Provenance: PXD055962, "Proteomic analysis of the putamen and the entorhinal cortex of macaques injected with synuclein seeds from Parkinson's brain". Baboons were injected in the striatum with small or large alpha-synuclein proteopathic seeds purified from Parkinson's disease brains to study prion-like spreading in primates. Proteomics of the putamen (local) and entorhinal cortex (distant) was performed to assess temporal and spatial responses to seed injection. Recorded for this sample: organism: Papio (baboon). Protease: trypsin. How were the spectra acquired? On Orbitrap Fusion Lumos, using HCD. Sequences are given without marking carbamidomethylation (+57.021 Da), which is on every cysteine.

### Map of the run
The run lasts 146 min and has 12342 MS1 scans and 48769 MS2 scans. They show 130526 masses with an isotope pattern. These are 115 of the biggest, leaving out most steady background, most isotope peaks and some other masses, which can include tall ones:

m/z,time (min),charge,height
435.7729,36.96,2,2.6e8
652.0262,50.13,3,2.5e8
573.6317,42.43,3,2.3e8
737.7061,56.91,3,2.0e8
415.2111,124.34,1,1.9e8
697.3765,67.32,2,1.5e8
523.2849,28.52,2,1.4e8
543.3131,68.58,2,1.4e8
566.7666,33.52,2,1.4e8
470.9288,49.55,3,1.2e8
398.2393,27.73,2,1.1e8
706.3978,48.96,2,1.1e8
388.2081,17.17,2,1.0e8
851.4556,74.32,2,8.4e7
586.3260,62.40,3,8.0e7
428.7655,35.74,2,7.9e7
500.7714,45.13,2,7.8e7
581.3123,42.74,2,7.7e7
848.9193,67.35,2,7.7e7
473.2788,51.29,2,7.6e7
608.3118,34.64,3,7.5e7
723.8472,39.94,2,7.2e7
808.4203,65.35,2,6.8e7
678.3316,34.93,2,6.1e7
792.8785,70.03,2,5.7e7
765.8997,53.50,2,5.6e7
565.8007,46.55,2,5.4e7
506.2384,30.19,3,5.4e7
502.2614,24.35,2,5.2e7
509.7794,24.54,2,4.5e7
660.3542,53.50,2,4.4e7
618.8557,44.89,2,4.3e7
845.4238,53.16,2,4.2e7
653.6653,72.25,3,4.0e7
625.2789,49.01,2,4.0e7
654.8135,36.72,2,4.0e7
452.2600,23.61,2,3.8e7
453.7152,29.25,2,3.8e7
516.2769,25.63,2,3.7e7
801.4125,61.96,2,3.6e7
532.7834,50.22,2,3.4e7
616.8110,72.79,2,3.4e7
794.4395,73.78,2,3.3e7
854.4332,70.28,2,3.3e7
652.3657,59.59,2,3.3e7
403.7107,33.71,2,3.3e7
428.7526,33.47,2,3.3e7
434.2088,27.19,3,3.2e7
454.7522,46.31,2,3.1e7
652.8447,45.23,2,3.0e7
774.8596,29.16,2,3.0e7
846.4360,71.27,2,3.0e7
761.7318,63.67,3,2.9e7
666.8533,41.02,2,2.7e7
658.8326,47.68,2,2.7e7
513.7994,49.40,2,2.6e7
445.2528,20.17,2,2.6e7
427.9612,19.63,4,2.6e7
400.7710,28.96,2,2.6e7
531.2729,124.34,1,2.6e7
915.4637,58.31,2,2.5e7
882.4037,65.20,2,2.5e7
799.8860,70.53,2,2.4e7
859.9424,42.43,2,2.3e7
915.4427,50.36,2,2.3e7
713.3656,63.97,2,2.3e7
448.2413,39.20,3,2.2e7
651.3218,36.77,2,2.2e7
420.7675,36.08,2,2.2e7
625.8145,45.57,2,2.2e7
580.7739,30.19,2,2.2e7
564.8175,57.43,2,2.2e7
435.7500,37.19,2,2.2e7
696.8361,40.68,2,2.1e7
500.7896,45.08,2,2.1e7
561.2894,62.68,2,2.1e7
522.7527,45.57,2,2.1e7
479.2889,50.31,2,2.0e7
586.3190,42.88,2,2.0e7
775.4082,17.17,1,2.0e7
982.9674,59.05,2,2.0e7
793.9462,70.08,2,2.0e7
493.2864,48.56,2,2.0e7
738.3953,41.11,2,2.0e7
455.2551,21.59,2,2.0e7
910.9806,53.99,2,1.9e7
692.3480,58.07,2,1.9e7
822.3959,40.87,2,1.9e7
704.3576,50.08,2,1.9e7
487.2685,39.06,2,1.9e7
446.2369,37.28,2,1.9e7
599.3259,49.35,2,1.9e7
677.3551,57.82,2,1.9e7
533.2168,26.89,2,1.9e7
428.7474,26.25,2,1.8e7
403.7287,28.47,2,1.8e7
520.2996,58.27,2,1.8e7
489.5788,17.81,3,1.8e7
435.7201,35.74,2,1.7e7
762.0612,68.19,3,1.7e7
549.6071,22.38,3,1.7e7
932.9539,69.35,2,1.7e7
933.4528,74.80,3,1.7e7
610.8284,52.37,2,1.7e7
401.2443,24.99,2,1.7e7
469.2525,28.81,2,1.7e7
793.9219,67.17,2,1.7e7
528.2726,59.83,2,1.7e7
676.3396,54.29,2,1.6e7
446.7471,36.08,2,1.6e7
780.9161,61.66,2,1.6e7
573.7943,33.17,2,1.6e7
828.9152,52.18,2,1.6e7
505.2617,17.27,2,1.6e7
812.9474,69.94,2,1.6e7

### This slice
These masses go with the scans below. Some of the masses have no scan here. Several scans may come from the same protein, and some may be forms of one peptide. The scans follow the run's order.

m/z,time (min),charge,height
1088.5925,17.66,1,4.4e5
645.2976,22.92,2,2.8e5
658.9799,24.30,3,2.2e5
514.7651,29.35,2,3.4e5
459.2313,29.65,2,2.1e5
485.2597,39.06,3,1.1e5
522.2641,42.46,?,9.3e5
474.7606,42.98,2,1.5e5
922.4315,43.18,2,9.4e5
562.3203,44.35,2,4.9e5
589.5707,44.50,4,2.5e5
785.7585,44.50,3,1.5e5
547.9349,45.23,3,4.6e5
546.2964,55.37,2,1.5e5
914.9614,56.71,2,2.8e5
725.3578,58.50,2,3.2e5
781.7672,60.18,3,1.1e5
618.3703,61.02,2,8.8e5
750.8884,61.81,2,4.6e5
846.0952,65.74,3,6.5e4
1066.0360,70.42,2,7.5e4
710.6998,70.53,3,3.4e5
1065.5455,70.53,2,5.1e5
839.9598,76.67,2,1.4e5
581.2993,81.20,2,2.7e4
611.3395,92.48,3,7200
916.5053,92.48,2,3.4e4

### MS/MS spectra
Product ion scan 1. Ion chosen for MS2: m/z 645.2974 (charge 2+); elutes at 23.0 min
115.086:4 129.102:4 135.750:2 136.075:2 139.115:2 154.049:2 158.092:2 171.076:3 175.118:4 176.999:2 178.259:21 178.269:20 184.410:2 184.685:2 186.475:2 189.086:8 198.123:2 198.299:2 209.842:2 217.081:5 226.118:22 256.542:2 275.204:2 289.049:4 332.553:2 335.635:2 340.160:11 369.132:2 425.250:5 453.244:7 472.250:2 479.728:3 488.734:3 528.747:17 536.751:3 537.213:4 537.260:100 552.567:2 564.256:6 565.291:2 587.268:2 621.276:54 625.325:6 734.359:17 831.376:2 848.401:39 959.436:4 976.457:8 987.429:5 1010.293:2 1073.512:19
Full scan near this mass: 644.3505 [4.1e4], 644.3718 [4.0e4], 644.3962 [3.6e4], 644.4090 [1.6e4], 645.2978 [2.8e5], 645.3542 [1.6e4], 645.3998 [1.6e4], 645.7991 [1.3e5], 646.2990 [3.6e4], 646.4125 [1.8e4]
Proposed sequence: SEPQNLGGTACR
Confidence: secure
Alternative assignments: none
From: small monomeric GTPase (RAB5B, A0A096N657, Papio anubis)
Fragment annotation: 158.092 [y(1)-NH3], 175.118 [y(1)], 189.086 [a(2)], 198.123 [internal PQ-CO], 217.081 [b(2)], 226.118 [internal PQ], 340.160 [internal PQN], 453.244 [internal PQNL], 479.728 [y(9)-H2O++], 488.734 [y(9)++], 528.747 [y(10)-NH3++], 537.260 [y(10)++], 564.256 [y(5)], 621.276 [y(6)], 734.359 [y(7)], 831.376 [y(8)-NH3], 848.401 [y(8)], 959.436 [y(9)-NH3], 976.457 [y(9)], 1073.512 [y(10)]

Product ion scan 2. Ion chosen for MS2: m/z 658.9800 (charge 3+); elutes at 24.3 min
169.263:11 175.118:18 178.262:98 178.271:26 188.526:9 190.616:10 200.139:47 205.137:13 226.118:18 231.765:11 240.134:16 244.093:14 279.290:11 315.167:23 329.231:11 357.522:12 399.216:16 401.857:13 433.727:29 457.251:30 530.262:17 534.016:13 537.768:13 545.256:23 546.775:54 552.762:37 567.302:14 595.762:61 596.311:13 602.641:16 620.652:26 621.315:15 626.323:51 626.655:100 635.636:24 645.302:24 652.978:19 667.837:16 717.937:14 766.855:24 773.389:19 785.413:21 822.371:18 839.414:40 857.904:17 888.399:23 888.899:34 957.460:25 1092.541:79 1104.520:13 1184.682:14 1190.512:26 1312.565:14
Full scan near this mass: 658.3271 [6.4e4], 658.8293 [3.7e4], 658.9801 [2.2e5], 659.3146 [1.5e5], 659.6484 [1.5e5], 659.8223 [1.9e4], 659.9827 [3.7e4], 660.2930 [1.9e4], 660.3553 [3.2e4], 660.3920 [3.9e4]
Proposed sequence: AKDQGSVVPES(ph)PKDQGPR
Confidence: secure
Alternative assignments: none
From: Microtubule associated protein 6 (MAP6, A0A8I5NZJ8, Papio anubis)
Fragment annotation: 175.118 [y(1)], 200.139 [b(2)], 244.093 [internal DQ], 315.167 [b(3)], 399.216 [y(7)++], 433.727 [y(8)-H3PO4++], 457.251 [y(4)], 546.775 [y(10)-H3PO4++], 595.762 [y(10)++], 596.311 [y(11)-H3PO4++], 626.323 [precursor-H3PO4+++], 626.655 [precursor-H3PO4+++ 13C], 645.302 [y(11)++], 652.978 [precursor-H2O+++], 766.855 [y(14)++], 785.413 [b(8)], 822.371 [y(15)-NH3++], 839.414 [y(16)-H3PO4++], 888.399 [y(16)++], 888.899 [y(16)++ 13C], 1092.541 [y(10)-H3PO4], 1190.512 [y(10)]

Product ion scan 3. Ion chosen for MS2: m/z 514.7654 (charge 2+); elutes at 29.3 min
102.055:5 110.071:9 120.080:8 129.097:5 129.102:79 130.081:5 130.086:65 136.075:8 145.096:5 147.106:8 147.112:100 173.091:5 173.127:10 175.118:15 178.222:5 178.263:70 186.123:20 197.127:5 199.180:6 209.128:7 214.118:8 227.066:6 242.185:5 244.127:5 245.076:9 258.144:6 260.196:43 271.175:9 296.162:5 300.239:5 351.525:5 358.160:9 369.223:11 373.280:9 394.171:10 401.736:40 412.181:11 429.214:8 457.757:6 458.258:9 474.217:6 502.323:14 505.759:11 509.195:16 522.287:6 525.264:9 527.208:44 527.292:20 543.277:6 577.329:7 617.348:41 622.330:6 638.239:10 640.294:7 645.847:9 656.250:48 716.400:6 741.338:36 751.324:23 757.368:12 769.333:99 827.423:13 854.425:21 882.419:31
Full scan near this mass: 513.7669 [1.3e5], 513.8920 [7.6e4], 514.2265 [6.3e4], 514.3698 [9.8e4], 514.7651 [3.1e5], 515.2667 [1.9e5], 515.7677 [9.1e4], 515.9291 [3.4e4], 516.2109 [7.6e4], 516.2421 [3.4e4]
Proposed sequence: (pyro)-QDGKDEIIK
Confidence: secure
Alternative assignments: none
From: Cytoplasmic FMR1-interacting protein (CYFIP2, A0A2I3LE50, Papio anubis)
Fragment annotation: 102.055 [imm. E], 129.102 [y(1)-H2O], 130.086 [y(1)-NH3], 147.112 [y(1)], 186.123 [internal GK], 227.066 [b(2)], 242.185 [y(2)-H2O], 244.127 [internal KD], 245.076 [internal DE], 260.196 [y(2)], 358.160 [internal DEI], 373.280 [y(3)], 394.171 [b(4)-H2O], 401.736 [y(7)++], 412.181 [b(4)], 502.323 [y(4)], 505.759 [precursor-H2O++], 509.195 [b(5)-H2O], 527.208 [b(5)], 617.348 [y(5)], 638.239 [b(6)-H2O], 656.250 [b(6)], 741.338 [a(7)], 751.324 [b(7)-H2O], 769.333 [b(7)], 854.425 [a(8)], 882.419 [b(8)]

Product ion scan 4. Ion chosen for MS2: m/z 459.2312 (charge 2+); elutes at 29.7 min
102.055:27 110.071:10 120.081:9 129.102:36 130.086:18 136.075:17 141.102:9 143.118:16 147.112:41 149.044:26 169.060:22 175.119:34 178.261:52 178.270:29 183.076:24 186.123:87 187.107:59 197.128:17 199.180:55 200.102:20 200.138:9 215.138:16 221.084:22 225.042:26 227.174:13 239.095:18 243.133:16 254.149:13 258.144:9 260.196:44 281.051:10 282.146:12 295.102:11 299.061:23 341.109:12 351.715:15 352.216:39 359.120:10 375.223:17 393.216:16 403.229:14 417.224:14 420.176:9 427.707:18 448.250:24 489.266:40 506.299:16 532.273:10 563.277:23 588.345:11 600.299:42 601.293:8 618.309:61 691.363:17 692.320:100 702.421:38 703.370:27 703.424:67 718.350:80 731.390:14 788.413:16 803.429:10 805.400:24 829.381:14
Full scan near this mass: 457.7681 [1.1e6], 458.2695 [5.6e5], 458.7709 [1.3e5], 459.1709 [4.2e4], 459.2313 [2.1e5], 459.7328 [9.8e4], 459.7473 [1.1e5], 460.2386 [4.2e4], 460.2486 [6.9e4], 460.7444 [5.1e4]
Proposed sequence: EGLENDLK
Confidence: secure
Alternative assignments: none
From: Programmed cell death 6-interacting protein (PDCD6IP, A0A8I5NP10, Papio anubis)
Fragment annotation: 102.055 [a(1)], 129.102 [y(1)-H2O], 130.086 [y(1)-NH3], 147.112 [y(1)], 169.060 [b(2)-H2O], 260.196 [y(2)], 282.146 [b(3)-H2O], 341.109 [internal END-H2O], 359.120 [internal END], 375.223 [y(3)], 489.266 [y(4)], 600.299 [y(5)-H2O], 618.309 [y(5)], 731.390 [y(6)], 788.413 [y(7)]

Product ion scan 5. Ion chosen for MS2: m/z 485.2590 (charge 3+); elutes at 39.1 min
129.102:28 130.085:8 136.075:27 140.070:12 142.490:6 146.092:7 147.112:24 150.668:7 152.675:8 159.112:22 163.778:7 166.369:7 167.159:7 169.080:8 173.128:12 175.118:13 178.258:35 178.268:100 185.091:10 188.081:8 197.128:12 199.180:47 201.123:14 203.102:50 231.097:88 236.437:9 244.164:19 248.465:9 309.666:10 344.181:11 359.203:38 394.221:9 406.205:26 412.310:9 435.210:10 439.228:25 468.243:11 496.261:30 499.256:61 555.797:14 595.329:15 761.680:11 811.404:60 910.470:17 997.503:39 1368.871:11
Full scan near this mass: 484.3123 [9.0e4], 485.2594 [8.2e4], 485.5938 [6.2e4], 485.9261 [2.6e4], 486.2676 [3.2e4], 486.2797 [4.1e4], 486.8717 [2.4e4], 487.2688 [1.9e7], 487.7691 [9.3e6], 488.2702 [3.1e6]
Proposed sequence: TELISVSEVHPSR
Confidence: secure
Alternative assignments: none
From: Signal transducer and activator of transcription (STAT1, A0A096MQY8, Papio anubis)
Fragment annotation: 173.128 [internal IS-CO], 175.118 [y(1)], 185.091 [internal PS], 201.123 [internal IS], 203.102 [a(2)], 231.097 [b(2)], 344.181 [b(3)], 359.203 [y(3)], 406.205 [y(7)++], 496.261 [y(4)], 499.256 [y(9)++], 555.797 [y(10)++], 595.329 [y(5)], 811.404 [y(7)], 910.470 [y(8)], 997.503 [y(9)]

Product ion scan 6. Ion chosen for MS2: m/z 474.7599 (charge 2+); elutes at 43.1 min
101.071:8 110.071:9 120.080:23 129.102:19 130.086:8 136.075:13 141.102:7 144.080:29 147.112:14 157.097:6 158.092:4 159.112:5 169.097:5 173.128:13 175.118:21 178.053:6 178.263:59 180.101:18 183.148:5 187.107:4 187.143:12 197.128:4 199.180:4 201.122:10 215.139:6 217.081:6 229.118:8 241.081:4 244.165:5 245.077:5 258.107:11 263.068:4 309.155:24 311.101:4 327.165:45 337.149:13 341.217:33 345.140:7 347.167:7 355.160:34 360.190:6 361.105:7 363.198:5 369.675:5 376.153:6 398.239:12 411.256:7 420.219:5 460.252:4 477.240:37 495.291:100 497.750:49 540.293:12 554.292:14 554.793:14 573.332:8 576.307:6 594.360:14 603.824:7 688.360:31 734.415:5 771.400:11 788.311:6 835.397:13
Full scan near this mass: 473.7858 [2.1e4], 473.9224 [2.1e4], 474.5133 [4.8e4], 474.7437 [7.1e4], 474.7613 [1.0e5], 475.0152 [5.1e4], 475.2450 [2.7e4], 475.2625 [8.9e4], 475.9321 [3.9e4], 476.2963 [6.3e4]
Proposed sequence: (pyro)-QGSVVPGPPK
Confidence: secure
Alternative assignments: none
From: Microtubule associated protein 6 (MAP6, A0A8I5NZJ8, Papio anubis)
Fragment annotation: 101.071 [imm. Q], 129.102 [y(1)-H2O], 130.086 [y(1)-NH3], 147.112 [y(1)], 244.165 [y(2)], 327.165 [a(4)], 337.149 [b(4)-H2O], 341.217 [y(3)], 355.160 [b(4)], 398.239 [y(4)], 495.291 [y(5)], 594.360 [y(6)]

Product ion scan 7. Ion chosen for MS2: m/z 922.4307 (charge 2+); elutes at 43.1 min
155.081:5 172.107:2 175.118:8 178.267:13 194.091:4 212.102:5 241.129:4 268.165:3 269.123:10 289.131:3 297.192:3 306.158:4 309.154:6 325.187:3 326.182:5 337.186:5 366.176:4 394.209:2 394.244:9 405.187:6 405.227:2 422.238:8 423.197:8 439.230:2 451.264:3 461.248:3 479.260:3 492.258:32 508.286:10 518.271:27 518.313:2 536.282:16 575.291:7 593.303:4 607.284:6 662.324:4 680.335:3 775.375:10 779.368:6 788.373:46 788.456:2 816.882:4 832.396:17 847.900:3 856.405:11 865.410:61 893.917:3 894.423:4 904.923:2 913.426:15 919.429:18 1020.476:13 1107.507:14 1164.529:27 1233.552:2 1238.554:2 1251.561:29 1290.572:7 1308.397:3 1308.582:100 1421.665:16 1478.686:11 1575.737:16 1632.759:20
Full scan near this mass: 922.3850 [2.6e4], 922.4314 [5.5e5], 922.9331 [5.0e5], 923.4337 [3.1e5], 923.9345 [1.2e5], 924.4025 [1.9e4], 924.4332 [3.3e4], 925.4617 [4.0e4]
Proposed sequence: GGPGPGLGSGSTSGPADSVMR
Confidence: secure
Alternative assignments: none
From: Microtubule associated protein 6 (MAP6, A0A8I5NZJ8, Papio anubis)
Fragment annotation: 155.081 [internal GP], 175.118 [y(1)], 194.091 [b(3)-H2O], 212.102 [b(3)], 241.129 [a(4)], 268.165 [internal PGL], 269.123 [b(4)], 289.131 [y(2)-NH3], 306.158 [y(2)], 309.154 [internal GPGP], 325.187 [internal GPGL], 366.176 [b(5)], 405.187 [b(6)-H2O], 405.227 [y(3)], 422.238 [internal PGPGL], 423.197 [b(6)], 479.260 [internal PGPGLG], 492.258 [y(4)], 508.286 [a(7)], 518.271 [b(7)-H2O], 536.282 [b(7)], 575.291 [b(8)-H2O], 593.303 [b(8)], 607.284 [y(5)], 662.324 [b(9)-H2O], 680.335 [b(9)], 775.375 [y(7)], 779.368 [y(17)-H2O++], 788.373 [y(17)++], 816.882 [y(18)++], 832.396 [y(8)], 856.405 [y(19)-H2O++], 865.410 [y(19)++], 893.917 [y(20)++], 894.423 [y(20)++ 13C], 913.426 [precursor-H2O++], 919.429 [y(9)], 1020.476 [y(10)], 1107.507 [y(11)], 1164.529 [y(12)], 1233.552 [y(13)-H2O], 1251.561 [y(13)], 1290.572 [y(14)-H2O], 1308.582 [y(14)], 1421.665 [y(15)], 1478.686 [y(16)], 1575.737 [y(17)], 1632.759 [y(18)]

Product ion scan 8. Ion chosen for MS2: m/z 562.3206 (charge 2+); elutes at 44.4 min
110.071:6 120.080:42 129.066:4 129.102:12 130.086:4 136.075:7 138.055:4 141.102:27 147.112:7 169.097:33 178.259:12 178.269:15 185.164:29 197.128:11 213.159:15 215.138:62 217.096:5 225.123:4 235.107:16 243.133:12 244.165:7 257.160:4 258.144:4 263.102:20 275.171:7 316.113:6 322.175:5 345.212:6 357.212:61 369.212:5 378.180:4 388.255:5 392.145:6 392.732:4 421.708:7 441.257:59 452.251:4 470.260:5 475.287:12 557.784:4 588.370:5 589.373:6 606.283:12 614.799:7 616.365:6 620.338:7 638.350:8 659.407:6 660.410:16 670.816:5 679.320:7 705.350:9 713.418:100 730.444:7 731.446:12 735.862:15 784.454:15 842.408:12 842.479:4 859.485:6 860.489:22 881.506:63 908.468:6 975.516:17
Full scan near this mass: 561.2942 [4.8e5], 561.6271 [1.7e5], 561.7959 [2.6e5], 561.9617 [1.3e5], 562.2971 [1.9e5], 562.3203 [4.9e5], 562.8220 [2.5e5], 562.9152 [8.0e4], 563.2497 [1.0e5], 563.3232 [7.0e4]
Proposed sequence: EIPAPSALTPK
Confidence: secure
Alternative assignments: none
From: P-type Ca(2+) transporter (ATP2B3, A0A2I3N4F5, Papio anubis)
Fragment annotation: 129.102 [y(1)-H2O], 130.086 [y(1)-NH3], 141.102 [internal PA-CO], 147.112 [y(1)], 169.097 [internal PA], 215.138 [a(2)], 225.123 [b(2)-H2O], 243.133 [b(2)], 244.165 [y(2)], 322.175 [b(3)-H2O], 345.212 [y(3)], 357.212 [y(7)++], 369.212 [internal PSAL], 392.732 [y(8)++], 441.257 [y(9)++], 470.260 [internal PSALT], 616.365 [y(6)], 713.418 [y(7)], 784.454 [y(8)], 881.506 [y(9)]

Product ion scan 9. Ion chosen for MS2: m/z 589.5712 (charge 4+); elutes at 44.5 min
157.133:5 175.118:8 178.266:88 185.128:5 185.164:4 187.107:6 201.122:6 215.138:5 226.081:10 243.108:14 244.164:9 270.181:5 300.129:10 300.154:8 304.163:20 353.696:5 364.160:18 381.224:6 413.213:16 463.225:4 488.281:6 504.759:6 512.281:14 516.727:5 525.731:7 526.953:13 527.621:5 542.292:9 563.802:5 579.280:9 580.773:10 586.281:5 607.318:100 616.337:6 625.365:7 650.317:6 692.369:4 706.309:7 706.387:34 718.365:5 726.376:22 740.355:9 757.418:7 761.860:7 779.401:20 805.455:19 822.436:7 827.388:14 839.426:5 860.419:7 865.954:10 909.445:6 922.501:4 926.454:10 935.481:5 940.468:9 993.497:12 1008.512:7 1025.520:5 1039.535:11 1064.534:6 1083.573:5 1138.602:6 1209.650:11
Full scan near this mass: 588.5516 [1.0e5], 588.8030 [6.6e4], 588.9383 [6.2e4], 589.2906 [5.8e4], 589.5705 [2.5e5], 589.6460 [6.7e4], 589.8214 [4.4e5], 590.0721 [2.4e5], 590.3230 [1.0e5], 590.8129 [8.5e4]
Proposed sequence: NQGLVISGPVKDQDVVVPEHPK
Confidence: secure
Alternative assignments: none
From: Microtubule associated protein 6 (MAP6, A0A8I5NZJ8, Papio anubis)
Fragment annotation: 201.122 [internal IS], 226.081 [b(2)-NH3], 243.108 [b(2)], 244.164 [y(2)], 270.181 [internal GLV], 300.129 [b(3)], 304.163 [y(5)++], 353.696 [y(6)++], 364.160 [internal PEH], 381.224 [y(3)], 413.213 [b(4)], 463.225 [internal VPEH], 512.281 [b(5)], 607.318 [y(5)], 625.365 [b(6)], 706.387 [y(6)], 726.376 [b(14)++], 805.455 [y(7)], 822.436 [y(15)++], 865.954 [y(16)++], 922.501 [y(17)++]

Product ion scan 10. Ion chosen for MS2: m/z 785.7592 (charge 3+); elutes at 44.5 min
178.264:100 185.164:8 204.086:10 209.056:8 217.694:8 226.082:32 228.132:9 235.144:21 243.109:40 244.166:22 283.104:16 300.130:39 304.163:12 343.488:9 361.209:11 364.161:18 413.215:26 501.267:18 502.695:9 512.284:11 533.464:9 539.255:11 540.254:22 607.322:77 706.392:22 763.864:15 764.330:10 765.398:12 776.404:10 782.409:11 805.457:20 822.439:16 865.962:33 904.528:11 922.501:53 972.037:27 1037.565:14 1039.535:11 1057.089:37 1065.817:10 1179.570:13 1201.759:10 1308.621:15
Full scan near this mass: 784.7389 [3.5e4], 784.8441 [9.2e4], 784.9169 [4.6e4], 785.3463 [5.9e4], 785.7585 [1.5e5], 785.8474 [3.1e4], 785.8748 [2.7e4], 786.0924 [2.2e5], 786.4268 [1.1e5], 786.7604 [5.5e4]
The same neutral mass as scan 9, in a different charge state and at about the same time. Shared peaks include that scan's y(2), y(5), y(5)++, y(6), y(7), y(15)++, y(16)++ and y(17)++.
Proposed sequence: NQGLVISGPVKDQDVVVPEHPK
Confidence: secure
Alternative assignments: none
From: Microtubule associated protein 6 (MAP6, A0A8I5NZJ8, Papio anubis)
Fragment annotation: 226.082 [b(2)-NH3], 243.109 [b(2)], 244.166 [y(2)], 283.104 [b(3)-NH3], 300.130 [b(3)], 304.163 [y(5)++], 364.161 [internal PEH], 413.215 [b(4)], 512.284 [b(5)], 607.322 [y(5)], 706.392 [y(6)], 805.457 [y(7)], 822.439 [y(15)++], 865.962 [y(16)++], 904.528 [y(8)], 922.501 [y(17)++], 972.037 [y(18)++], 1057.089 [y(20)++]

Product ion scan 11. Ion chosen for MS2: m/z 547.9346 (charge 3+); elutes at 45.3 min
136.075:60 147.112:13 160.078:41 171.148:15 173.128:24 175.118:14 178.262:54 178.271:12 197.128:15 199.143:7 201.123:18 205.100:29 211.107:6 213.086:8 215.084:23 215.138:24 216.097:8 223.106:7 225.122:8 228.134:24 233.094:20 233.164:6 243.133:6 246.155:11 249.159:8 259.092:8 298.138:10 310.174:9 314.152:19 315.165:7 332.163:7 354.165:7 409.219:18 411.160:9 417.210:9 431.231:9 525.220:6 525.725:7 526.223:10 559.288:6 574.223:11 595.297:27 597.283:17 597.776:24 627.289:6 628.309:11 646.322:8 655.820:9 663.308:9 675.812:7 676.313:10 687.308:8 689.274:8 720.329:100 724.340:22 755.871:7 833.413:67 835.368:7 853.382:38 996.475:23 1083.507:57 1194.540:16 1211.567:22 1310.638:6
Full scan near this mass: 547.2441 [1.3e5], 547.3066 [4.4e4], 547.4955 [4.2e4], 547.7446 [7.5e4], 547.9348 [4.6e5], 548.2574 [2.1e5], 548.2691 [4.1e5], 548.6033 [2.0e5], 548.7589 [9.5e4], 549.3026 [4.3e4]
Proposed sequence: MTVVQSYLGDTHYK
Confidence: secure
Alternative assignments: none
From: P-type Ca(2+) transporter (ATP2B3, A0A2I3N4F5, Papio anubis)
Fragment annotation: 136.075 [imm. Y], 147.112 [y(1)], 171.148 [internal VV-CO], 173.128 [internal TV-CO], 199.143 [internal VV], 201.123 [internal TV], 205.100 [a(2)], 215.084 [b(2)-H2O], 216.097 [internal QS], 228.134 [internal VQ], 233.094 [b(2)], 310.174 [y(2)], 314.152 [b(3)-H2O], 315.165 [internal VQS], 332.163 [b(3)], 411.160 [internal GDTH], 417.210 [y(7)++], 431.231 [b(4)], 559.288 [b(5)], 597.283 [y(10)-H2O++], 597.776 [y(10)-NH3++], 628.309 [b(6)-H2O], 646.322 [b(6)], 655.820 [y(11)++], 663.308 [y(5)], 720.329 [y(6)], 755.871 [y(13)++], 833.413 [y(7)], 996.475 [y(8)], 1083.507 [y(9)], 1194.540 [y(10)-NH3], 1211.567 [y(10)], 1310.638 [y(11)]
Another precursor seems to contribute: ELEEWYAR [z=2] - 175.118 [y(1)], 243.133 [b(2)], 246.155 [y(2)], 409.219 [y(3)], 595.297 [y(4)], 724.340 [y(5)], 853.382 [y(6)]

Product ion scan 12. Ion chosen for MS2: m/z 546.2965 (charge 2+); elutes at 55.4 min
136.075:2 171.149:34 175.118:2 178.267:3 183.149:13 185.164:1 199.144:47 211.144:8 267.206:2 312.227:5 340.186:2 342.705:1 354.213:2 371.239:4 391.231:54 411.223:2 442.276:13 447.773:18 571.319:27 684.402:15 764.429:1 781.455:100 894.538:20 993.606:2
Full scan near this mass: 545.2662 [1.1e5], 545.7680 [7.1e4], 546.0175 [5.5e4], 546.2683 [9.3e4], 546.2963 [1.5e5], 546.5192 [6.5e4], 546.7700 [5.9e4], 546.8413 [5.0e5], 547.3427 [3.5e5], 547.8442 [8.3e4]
Proposed sequence: YGLTNPWIK
Confidence: uncertain
Alternative assignments: none
From: Sideroflexin 4 (SFXN4, A0A096NTX3, Papio anubis), if the peptide is right
Fragment annotation: 136.075 [imm. Y]
Another precursor seems to contribute: VVLPIEAPVR [z=2] - 175.118 [y(1)], 199.144 [b(2)], 312.227 [b(3)], 371.239 [y(3)], 442.276 [y(4)], 571.319 [y(5)], 684.402 [y(6)], 781.455 [y(7)], 894.538 [y(8)], 993.606 [y(9)]

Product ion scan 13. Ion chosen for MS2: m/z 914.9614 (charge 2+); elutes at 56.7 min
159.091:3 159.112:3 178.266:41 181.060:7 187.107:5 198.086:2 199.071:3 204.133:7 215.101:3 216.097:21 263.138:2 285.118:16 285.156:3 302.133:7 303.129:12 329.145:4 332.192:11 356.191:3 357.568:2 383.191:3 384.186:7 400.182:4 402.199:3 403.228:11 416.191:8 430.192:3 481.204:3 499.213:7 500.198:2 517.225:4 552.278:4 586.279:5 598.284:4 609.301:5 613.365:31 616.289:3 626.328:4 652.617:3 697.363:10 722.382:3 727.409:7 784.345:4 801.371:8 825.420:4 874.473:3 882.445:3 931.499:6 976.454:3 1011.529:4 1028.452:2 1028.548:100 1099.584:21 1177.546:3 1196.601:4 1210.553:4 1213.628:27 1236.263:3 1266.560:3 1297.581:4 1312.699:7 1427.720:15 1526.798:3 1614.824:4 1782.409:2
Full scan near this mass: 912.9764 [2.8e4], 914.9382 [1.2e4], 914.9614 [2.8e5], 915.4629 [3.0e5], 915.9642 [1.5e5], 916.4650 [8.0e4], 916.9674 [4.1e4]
Proposed sequence: SQSVDVNAPGFNPLAGAGK
Confidence: favoured
Alternative assignments: none
Fragment annotation: 187.107 [y(2)-NH3], 198.086 [b(2)-H2O], 199.071 [b(2)-NH3], 204.133 [y(2)], 215.101 [internal VD], 216.097 [b(2)], 285.118 [b(3)-H2O], 285.156 [internal VNA], 302.133 [internal SVD], 303.129 [b(3)], 329.145 [internal DVN], 332.192 [y(4)], 384.186 [b(4)-H2O], 400.182 [internal DVNA], 402.199 [b(4)], 403.228 [y(5)], 416.191 [internal PGFN], 430.192 [internal QSVD], 499.213 [b(5)-H2O], 500.198 [b(5)-NH3], 517.225 [b(5)], 598.284 [b(6)-H2O], 613.365 [y(7)], 616.289 [b(6)], 626.328 [internal PGFNPL], 727.409 [y(8)], 784.345 [b(8)-NH3], 801.371 [b(8)], 874.473 [y(9)], 931.499 [y(10)], 1011.529 [y(11)-NH3], 1028.548 [y(11)], 1099.584 [y(12)], 1196.601 [y(13)-NH3], 1213.628 [y(13)], 1312.699 [y(14)], 1427.720 [y(15)], 1526.798 [y(16)]

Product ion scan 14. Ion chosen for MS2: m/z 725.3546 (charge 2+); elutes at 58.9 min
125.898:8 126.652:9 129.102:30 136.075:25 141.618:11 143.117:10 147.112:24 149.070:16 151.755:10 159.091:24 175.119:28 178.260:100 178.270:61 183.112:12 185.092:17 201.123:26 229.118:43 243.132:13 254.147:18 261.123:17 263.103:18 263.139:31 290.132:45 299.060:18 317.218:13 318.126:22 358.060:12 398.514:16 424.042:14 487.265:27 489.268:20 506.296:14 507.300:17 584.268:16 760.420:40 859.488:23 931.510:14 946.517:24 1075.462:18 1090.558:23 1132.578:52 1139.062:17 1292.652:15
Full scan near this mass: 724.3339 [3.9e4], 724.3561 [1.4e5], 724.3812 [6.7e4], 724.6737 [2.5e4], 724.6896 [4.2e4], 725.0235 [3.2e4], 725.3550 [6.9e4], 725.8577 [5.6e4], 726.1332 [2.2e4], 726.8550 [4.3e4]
Proposed sequence: WMADSVGTLN(deam)GLGK
Confidence: probable
Alternative assignments: none
From: Solute carrier family 7 member 14 (SLC7A14, A0A096N7Z7, Papio anubis)
Fragment annotation: 129.102 [y(1)-H2O], 147.112 [y(1)], 159.091 [imm. W], 290.132 [a(2)], 317.218 [y(3)], 318.126 [b(2)], 489.268 [y(5)], 760.420 [y(8)], 859.488 [y(9)], 946.517 [y(10)], 1132.578 [y(12)]

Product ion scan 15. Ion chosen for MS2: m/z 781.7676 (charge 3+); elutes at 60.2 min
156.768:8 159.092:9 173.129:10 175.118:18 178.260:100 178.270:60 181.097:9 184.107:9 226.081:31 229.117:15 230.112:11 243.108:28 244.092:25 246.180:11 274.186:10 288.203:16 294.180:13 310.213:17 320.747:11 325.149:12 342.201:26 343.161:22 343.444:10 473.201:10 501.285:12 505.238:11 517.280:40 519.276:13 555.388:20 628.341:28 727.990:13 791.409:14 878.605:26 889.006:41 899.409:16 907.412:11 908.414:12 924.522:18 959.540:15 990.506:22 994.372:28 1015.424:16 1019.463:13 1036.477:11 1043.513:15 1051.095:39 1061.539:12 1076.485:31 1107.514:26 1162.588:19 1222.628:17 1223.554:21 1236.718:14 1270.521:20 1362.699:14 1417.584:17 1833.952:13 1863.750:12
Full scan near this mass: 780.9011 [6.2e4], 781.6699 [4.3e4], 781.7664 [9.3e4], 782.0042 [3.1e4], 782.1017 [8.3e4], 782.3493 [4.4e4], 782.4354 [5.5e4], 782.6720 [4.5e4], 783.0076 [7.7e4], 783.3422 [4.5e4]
Proposed sequence: NQGPVAPESVKN(deam)QDPILPVLVK
Confidence: favoured
Alternative assignments: NQGPVAPESVKNQ(deam)DPILPVLVK [outside chance]
From: Microtubule associated protein 6 (MAP6, A0A8I5NZJ8, Papio anubis)
Fragment annotation (top candidate): 226.081 [b(2)-NH3], 243.108 [b(2)], 246.180 [y(2)], 310.213 [internal LPV], 555.388 [y(5)], 878.605 [y(8)], 889.006 [y(16)++], 924.522 [y(17)++], 1051.095 [y(20)++], 1236.718 [y(11)]

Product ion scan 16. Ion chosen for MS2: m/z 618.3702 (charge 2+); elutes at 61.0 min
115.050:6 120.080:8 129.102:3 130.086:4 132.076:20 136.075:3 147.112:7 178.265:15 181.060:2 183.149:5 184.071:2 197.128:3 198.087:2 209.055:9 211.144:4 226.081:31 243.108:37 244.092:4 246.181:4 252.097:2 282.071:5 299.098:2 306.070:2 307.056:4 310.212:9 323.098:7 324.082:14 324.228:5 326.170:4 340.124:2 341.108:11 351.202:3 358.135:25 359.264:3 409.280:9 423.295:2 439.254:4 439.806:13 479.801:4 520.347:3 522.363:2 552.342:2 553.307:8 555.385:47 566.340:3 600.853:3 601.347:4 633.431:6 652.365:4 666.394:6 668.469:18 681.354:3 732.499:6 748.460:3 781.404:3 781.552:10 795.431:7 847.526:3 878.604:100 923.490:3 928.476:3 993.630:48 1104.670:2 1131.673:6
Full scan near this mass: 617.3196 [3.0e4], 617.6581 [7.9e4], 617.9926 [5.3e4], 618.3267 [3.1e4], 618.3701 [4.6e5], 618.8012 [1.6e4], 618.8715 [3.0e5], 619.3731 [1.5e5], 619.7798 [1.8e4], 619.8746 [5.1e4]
Proposed sequence: NQDPILPVLVK
Confidence: secure
Alternative assignments: none
From: Microtubule associated protein 6 (MAP6, A0A8I5NZJ8, Papio anubis)
Fragment annotation: 129.102 [y(1)-H2O], 130.086 [y(1)-NH3], 147.112 [y(1)], 183.149 [internal PI-CO], 197.128 [internal PV], 211.144 [internal PI], 226.081 [b(2)-NH3], 243.108 [b(2)], 244.092 [internal QD], 246.181 [y(2)], 310.212 [internal LPV], 324.228 [internal PIL], 326.170 [internal DPI], 340.124 [b(3)-H2O], 341.108 [b(3)-NH3], 358.135 [b(3)], 359.264 [y(3)], 409.280 [internal PVLV], 423.295 [internal ILPV], 439.254 [internal DPIL], 439.806 [y(8)++], 520.347 [internal PILPV], 552.342 [y(10)-H2O++], 555.385 [y(5)], 633.431 [internal PILPVL], 668.469 [y(6)], 681.354 [b(6)], 781.552 [y(7)], 878.604 [y(8)], 993.630 [y(9)], 1104.670 [y(10)-NH3]
Another precursor seems to contribute: VRPAELEQFESTIGFK [z=3] - 351.202 [y(3)], 553.307 [b(5)], 652.365 [y(6)], 666.394 [b(6)], 781.404 [y(7)], 795.431 [b(7)], 923.490 [b(8)], 928.476 [y(8)]

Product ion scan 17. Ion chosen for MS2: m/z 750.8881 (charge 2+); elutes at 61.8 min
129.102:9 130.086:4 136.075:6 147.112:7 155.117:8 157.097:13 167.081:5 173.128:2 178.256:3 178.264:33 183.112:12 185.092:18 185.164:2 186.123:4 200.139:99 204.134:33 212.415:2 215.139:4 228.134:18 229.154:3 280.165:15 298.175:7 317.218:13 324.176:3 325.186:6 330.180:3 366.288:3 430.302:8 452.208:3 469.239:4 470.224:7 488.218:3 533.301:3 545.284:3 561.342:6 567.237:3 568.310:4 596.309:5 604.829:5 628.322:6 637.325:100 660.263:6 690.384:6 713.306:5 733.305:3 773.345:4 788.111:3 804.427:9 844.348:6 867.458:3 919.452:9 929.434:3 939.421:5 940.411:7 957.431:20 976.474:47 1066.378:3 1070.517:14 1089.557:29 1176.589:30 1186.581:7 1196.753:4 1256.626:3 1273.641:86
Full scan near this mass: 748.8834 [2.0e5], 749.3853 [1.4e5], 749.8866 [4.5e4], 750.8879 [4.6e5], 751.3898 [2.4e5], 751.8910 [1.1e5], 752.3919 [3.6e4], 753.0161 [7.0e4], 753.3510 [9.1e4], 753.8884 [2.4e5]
Proposed sequence: NLPSLGDNEMLIGK
Confidence: secure
Alternative assignments: none
From: Solute carrier family 7 member 14 (SLC7A14, A0A096N7Z7, Papio anubis)
Fragment annotation: 129.102 [y(1)-H2O], 130.086 [y(1)-NH3], 147.112 [y(1)], 157.097 [internal PS-CO], 167.081 [internal PS-H2O], 185.092 [internal PS], 186.123 [y(2)-H2O], 200.139 [a(2)], 204.134 [y(2)], 228.134 [b(2)], 280.165 [internal LPS-H2O], 298.175 [internal LPS], 317.218 [y(3)], 325.186 [b(3)], 430.302 [y(4)], 470.224 [internal PSLGD], 488.218 [internal NEML], 545.284 [y(10)++], 561.342 [y(5)], 628.322 [y(12)-H2O++], 637.325 [y(12)++], 690.384 [y(6)], 804.427 [y(7)], 919.452 [y(8)], 976.474 [y(9)], 1089.557 [y(10)], 1176.589 [y(11)], 1256.626 [y(12)-NH3], 1273.641 [y(12)]

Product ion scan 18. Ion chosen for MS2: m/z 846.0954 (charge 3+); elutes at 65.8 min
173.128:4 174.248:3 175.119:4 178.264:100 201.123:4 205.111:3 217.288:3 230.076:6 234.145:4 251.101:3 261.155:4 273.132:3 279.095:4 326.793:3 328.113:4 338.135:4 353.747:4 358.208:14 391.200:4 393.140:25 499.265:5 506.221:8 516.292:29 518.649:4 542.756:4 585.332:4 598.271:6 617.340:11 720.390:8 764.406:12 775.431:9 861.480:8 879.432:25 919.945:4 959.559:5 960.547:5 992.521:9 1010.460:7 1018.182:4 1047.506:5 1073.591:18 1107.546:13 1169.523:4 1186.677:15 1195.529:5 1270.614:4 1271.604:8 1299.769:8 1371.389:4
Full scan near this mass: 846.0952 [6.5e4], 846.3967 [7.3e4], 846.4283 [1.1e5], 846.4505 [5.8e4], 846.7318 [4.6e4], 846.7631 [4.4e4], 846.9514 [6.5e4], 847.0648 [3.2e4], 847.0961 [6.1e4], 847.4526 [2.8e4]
Proposed sequence: YDKLTVPDDIAANCVYLNIPNK
Confidence: probable
Alternative assignments: none
From: Uncharacterized protein (A0A2I3LYP1, Papio anubis)
Fragment annotation: 251.101 [a(2)], 261.155 [y(2)], 279.095 [b(2)], 358.208 [y(3)], 585.332 [y(5)], 720.390 [b(6)], 861.480 [y(7)], 919.945 [b(16)++], 960.547 [y(8)], 1047.506 [b(9)]
Another precursor seems to contribute: ITYHPDGPEGQAYDIDFTPPFR [z=3] - 175.119 [y(1)], 516.292 [y(4)], 617.340 [y(5)], 764.406 [y(6)], 879.432 [y(7)], 992.521 [y(8)], 1010.460 [b(9)], 1107.546 [y(9)], 1195.529 [b(11)], 1270.614 [y(10)]

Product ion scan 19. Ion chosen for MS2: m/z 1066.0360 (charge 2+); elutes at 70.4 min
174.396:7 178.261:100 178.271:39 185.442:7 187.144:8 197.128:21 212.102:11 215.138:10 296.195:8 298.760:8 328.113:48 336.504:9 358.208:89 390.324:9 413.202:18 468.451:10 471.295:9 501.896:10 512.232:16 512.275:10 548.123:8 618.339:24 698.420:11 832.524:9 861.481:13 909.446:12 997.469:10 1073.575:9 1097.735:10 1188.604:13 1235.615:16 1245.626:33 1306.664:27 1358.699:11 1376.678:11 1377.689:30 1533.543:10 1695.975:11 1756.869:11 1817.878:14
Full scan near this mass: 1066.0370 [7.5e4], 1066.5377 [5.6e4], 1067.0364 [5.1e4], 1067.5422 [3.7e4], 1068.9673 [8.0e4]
Proposed sequence: LTVPDDIAAN(deam)CVYLNIPNK
Confidence: probable
Alternative assignments: none
From: Uncharacterized protein (A0A2I3LYP1, Papio anubis)
Fragment annotation: 187.144 [a(2)], 197.128 [b(2)-H2O], 215.138 [b(2)], 296.195 [b(3)-H2O], 328.113 [internal PDD], 358.208 [y(3)], 413.202 [internal TVPD], 471.295 [y(4)], 698.420 [y(6)], 861.481 [y(7)], 909.446 [y(16)++], 1235.615 [y(10)], 1306.664 [y(11)], 1377.689 [y(12)], 1756.869 [b(16)-NH3], 1817.878 [y(16)]

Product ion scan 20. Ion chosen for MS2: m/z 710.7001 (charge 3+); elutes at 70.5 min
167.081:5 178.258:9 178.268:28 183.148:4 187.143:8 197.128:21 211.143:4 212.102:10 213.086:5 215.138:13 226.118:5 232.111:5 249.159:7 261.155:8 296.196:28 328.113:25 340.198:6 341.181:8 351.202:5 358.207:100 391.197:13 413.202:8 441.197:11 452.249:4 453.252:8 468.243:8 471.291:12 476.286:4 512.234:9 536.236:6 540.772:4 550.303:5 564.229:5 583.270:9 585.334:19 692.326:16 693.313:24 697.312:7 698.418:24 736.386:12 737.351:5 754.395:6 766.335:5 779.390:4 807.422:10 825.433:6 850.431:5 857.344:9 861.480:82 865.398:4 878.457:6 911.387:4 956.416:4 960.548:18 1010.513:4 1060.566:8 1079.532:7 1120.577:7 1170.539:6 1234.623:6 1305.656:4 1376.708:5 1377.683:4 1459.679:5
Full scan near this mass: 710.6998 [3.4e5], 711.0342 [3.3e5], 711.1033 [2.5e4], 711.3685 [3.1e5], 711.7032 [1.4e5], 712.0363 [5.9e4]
Against scan 19, the neutral mass is about 0.98 Da lighter. Shared peaks include that scan's b(2), y(3), y(4), y(6) and y(7). Moved by the same mass: scan 19's y(10) to 1234.623, y(11) to 1305.656.
Proposed sequence: LTVPDDIAANCVYLNIPNK
Confidence: secure
Alternative assignments: none
From: Uncharacterized protein (A0A2I3LYP1, Papio anubis)
Fragment annotation: 183.148 [internal IP-CO], 187.143 [a(2)], 197.128 [b(2)-H2O], 211.143 [internal IP], 212.102 [internal PN], 213.086 [internal PD], 215.138 [b(2)], 261.155 [y(2)], 296.196 [b(3)-H2O], 328.113 [internal PDD], 340.198 [y(3)-H2O], 341.181 [y(3)-NH3], 358.207 [y(3)], 391.197 [internal YLN], 413.202 [internal TVPD], 441.197 [internal PDDI], 471.291 [y(4)], 512.234 [internal PDDIA], 583.270 [internal PDDIAA], 585.334 [y(5)], 698.418 [y(6)], 736.386 [b(7)-H2O], 754.395 [b(7)], 807.422 [b(8)-H2O], 825.433 [b(8)], 861.480 [y(7)], 878.457 [b(9)-H2O], 960.548 [y(8)], 1010.513 [b(10)], 1120.577 [y(9)], 1170.539 [b(11)], 1234.623 [y(10)], 1305.656 [y(11)]

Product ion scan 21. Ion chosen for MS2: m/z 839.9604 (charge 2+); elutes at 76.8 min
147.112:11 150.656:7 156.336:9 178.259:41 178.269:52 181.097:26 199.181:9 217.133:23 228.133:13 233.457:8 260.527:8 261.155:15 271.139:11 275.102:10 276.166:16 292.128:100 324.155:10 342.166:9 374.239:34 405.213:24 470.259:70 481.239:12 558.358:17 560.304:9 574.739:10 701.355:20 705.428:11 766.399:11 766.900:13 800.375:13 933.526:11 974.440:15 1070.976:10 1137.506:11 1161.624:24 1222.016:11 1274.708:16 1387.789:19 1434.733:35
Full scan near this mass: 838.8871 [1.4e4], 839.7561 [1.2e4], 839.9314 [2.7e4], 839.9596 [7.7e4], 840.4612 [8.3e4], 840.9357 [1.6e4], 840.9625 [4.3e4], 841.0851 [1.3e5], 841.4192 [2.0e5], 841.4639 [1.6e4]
Proposed sequence: YQILNNEVFAILNK
Confidence: secure
Alternative assignments: none
From: Cytoplasmic FMR1-interacting protein (CYFIP2, A0A2I3LE50, Papio anubis)
Fragment annotation: 147.112 [y(1)], 261.155 [y(2)], 275.102 [b(2)-NH3], 292.128 [b(2)], 374.239 [y(3)], 405.213 [b(3)], 558.358 [y(5)], 705.428 [y(6)], 1161.624 [y(10)], 1274.708 [y(11)], 1387.789 [y(12)]

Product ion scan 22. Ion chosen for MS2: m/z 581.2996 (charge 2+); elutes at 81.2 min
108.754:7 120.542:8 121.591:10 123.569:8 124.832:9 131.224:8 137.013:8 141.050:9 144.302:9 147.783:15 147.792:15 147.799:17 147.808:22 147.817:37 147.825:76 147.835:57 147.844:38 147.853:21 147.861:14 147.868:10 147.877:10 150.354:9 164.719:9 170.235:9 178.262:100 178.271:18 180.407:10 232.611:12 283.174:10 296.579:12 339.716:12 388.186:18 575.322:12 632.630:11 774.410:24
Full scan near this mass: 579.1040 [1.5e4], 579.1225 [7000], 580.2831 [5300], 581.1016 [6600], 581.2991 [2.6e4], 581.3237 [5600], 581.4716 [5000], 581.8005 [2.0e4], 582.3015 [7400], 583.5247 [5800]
Proposed sequence: none found

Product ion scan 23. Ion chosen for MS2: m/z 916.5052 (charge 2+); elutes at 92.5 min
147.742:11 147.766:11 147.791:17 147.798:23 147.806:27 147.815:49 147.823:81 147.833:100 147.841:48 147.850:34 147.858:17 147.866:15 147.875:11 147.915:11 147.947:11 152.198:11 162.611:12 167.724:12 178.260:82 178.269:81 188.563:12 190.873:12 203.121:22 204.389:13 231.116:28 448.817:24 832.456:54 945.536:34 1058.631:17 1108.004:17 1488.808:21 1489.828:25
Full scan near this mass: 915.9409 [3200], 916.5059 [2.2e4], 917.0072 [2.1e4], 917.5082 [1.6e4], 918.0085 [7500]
Proposed sequence: MVIPTTMLLPTTWLSK
Confidence: probable
Alternative assignments: none
From: NADH-ubiquinone oxidoreductase chain 4 (ND4, K9MUQ8, Papio anubis)
Fragment annotation: 203.121 [a(2)], 231.116 [b(2)], 832.456 [y(7)], 945.536 [y(8)], 1058.631 [y(9)], 1488.808 [y(13)]

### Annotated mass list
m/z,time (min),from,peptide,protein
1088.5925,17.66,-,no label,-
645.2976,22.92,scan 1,SEPQNLGGTACR,RAB5B
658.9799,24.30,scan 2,AKDQGSVVPES(ph)PKDQGPR,MAP6
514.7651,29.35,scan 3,(pyro)-QDGKDEIIK,CYFIP2
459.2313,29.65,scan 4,EGLENDLK,PDCD6IP
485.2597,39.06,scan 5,TELISVSEVHPSR,STAT1
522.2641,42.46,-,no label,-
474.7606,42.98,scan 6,(pyro)-QGSVVPGPPK,MAP6
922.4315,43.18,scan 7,GGPGPGLGSGSTSGPADSVMR,MAP6
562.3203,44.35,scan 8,EIPAPSALTPK,ATP2B3
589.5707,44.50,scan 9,NQGLVISGPVKDQDVVVPEHPK,MAP6
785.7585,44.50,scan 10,NQGLVISGPVKDQDVVVPEHPK,MAP6
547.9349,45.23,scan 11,MTVVQSYLGDTHYK,ATP2B3
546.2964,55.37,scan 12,YGLTNPWIK (uncertain),"SFXN4, if the peptide is right"
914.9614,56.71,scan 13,SQSVDVNAPGFNPLAGAGK (uncertain),-
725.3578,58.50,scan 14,WMADSVGTLN(deam)GLGK,SLC7A14
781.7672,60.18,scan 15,NQGPVAPESVKN(deam)QDPILPVLVK (site uncertain),MAP6
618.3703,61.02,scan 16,NQDPILPVLVK,MAP6
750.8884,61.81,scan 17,NLPSLGDNEMLIGK,SLC7A14
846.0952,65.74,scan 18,YDKLTVPDDIAANCVYLNIPNK,Uncharacterized protein (A0A2I3LYP1)
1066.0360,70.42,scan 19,LTVPDDIAAN(deam)CVYLNIPNK,Uncharacterized protein (A0A2I3LYP1)
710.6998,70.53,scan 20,LTVPDDIAANCVYLNIPNK,Uncharacterized protein (A0A2I3LYP1)
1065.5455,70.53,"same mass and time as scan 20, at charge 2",LTVPDDIAANCVYLNIPNK,Uncharacterized protein (A0A2I3LYP1)
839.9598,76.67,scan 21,YQILNNEVFAILNK,CYFIP2
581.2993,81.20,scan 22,no label,-
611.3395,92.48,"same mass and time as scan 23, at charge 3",MVIPTTMLLPTTWLSK,ND4
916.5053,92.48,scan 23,MVIPTTMLLPTTWLSK,ND4

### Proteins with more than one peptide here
- Scans 2, 6, 7, 9, 10, 15 and 16: 6 peptides of Microtubule associated protein 6 (MAP6, A0A8I5NZJ8, Papio anubis). These scans cover residues 103-123, 486-495, 549-566, 650-671 and 683-704 of its 792 residues.
- Scans 3 and 21: 2 peptides of Cytoplasmic FMR1-interacting protein (CYFIP2, A0A2I3LE50, Papio anubis). These scans cover residues 1162-1170 and 1184-1197 of its 1227 residues.
- Scans 8 and 11: 2 peptides of P-type Ca(2+) transporter (ATP2B3, A0A2I3N4F5, Papio anubis). These scans cover residues 483-507 of its 847 residues.
- Scans 14 and 17: 2 peptides of Solute carrier family 7 member 14 (SLC7A14, A0A096N7Z7, Papio anubis). These scans cover residues 169-182 and 485-498 of its 771 residues.
- Scans 18, 19 and 20: 2 peptides of Uncharacterized protein (A0A2I3LYP1, Papio anubis). These scans cover residues 209-230 of its 285 residues.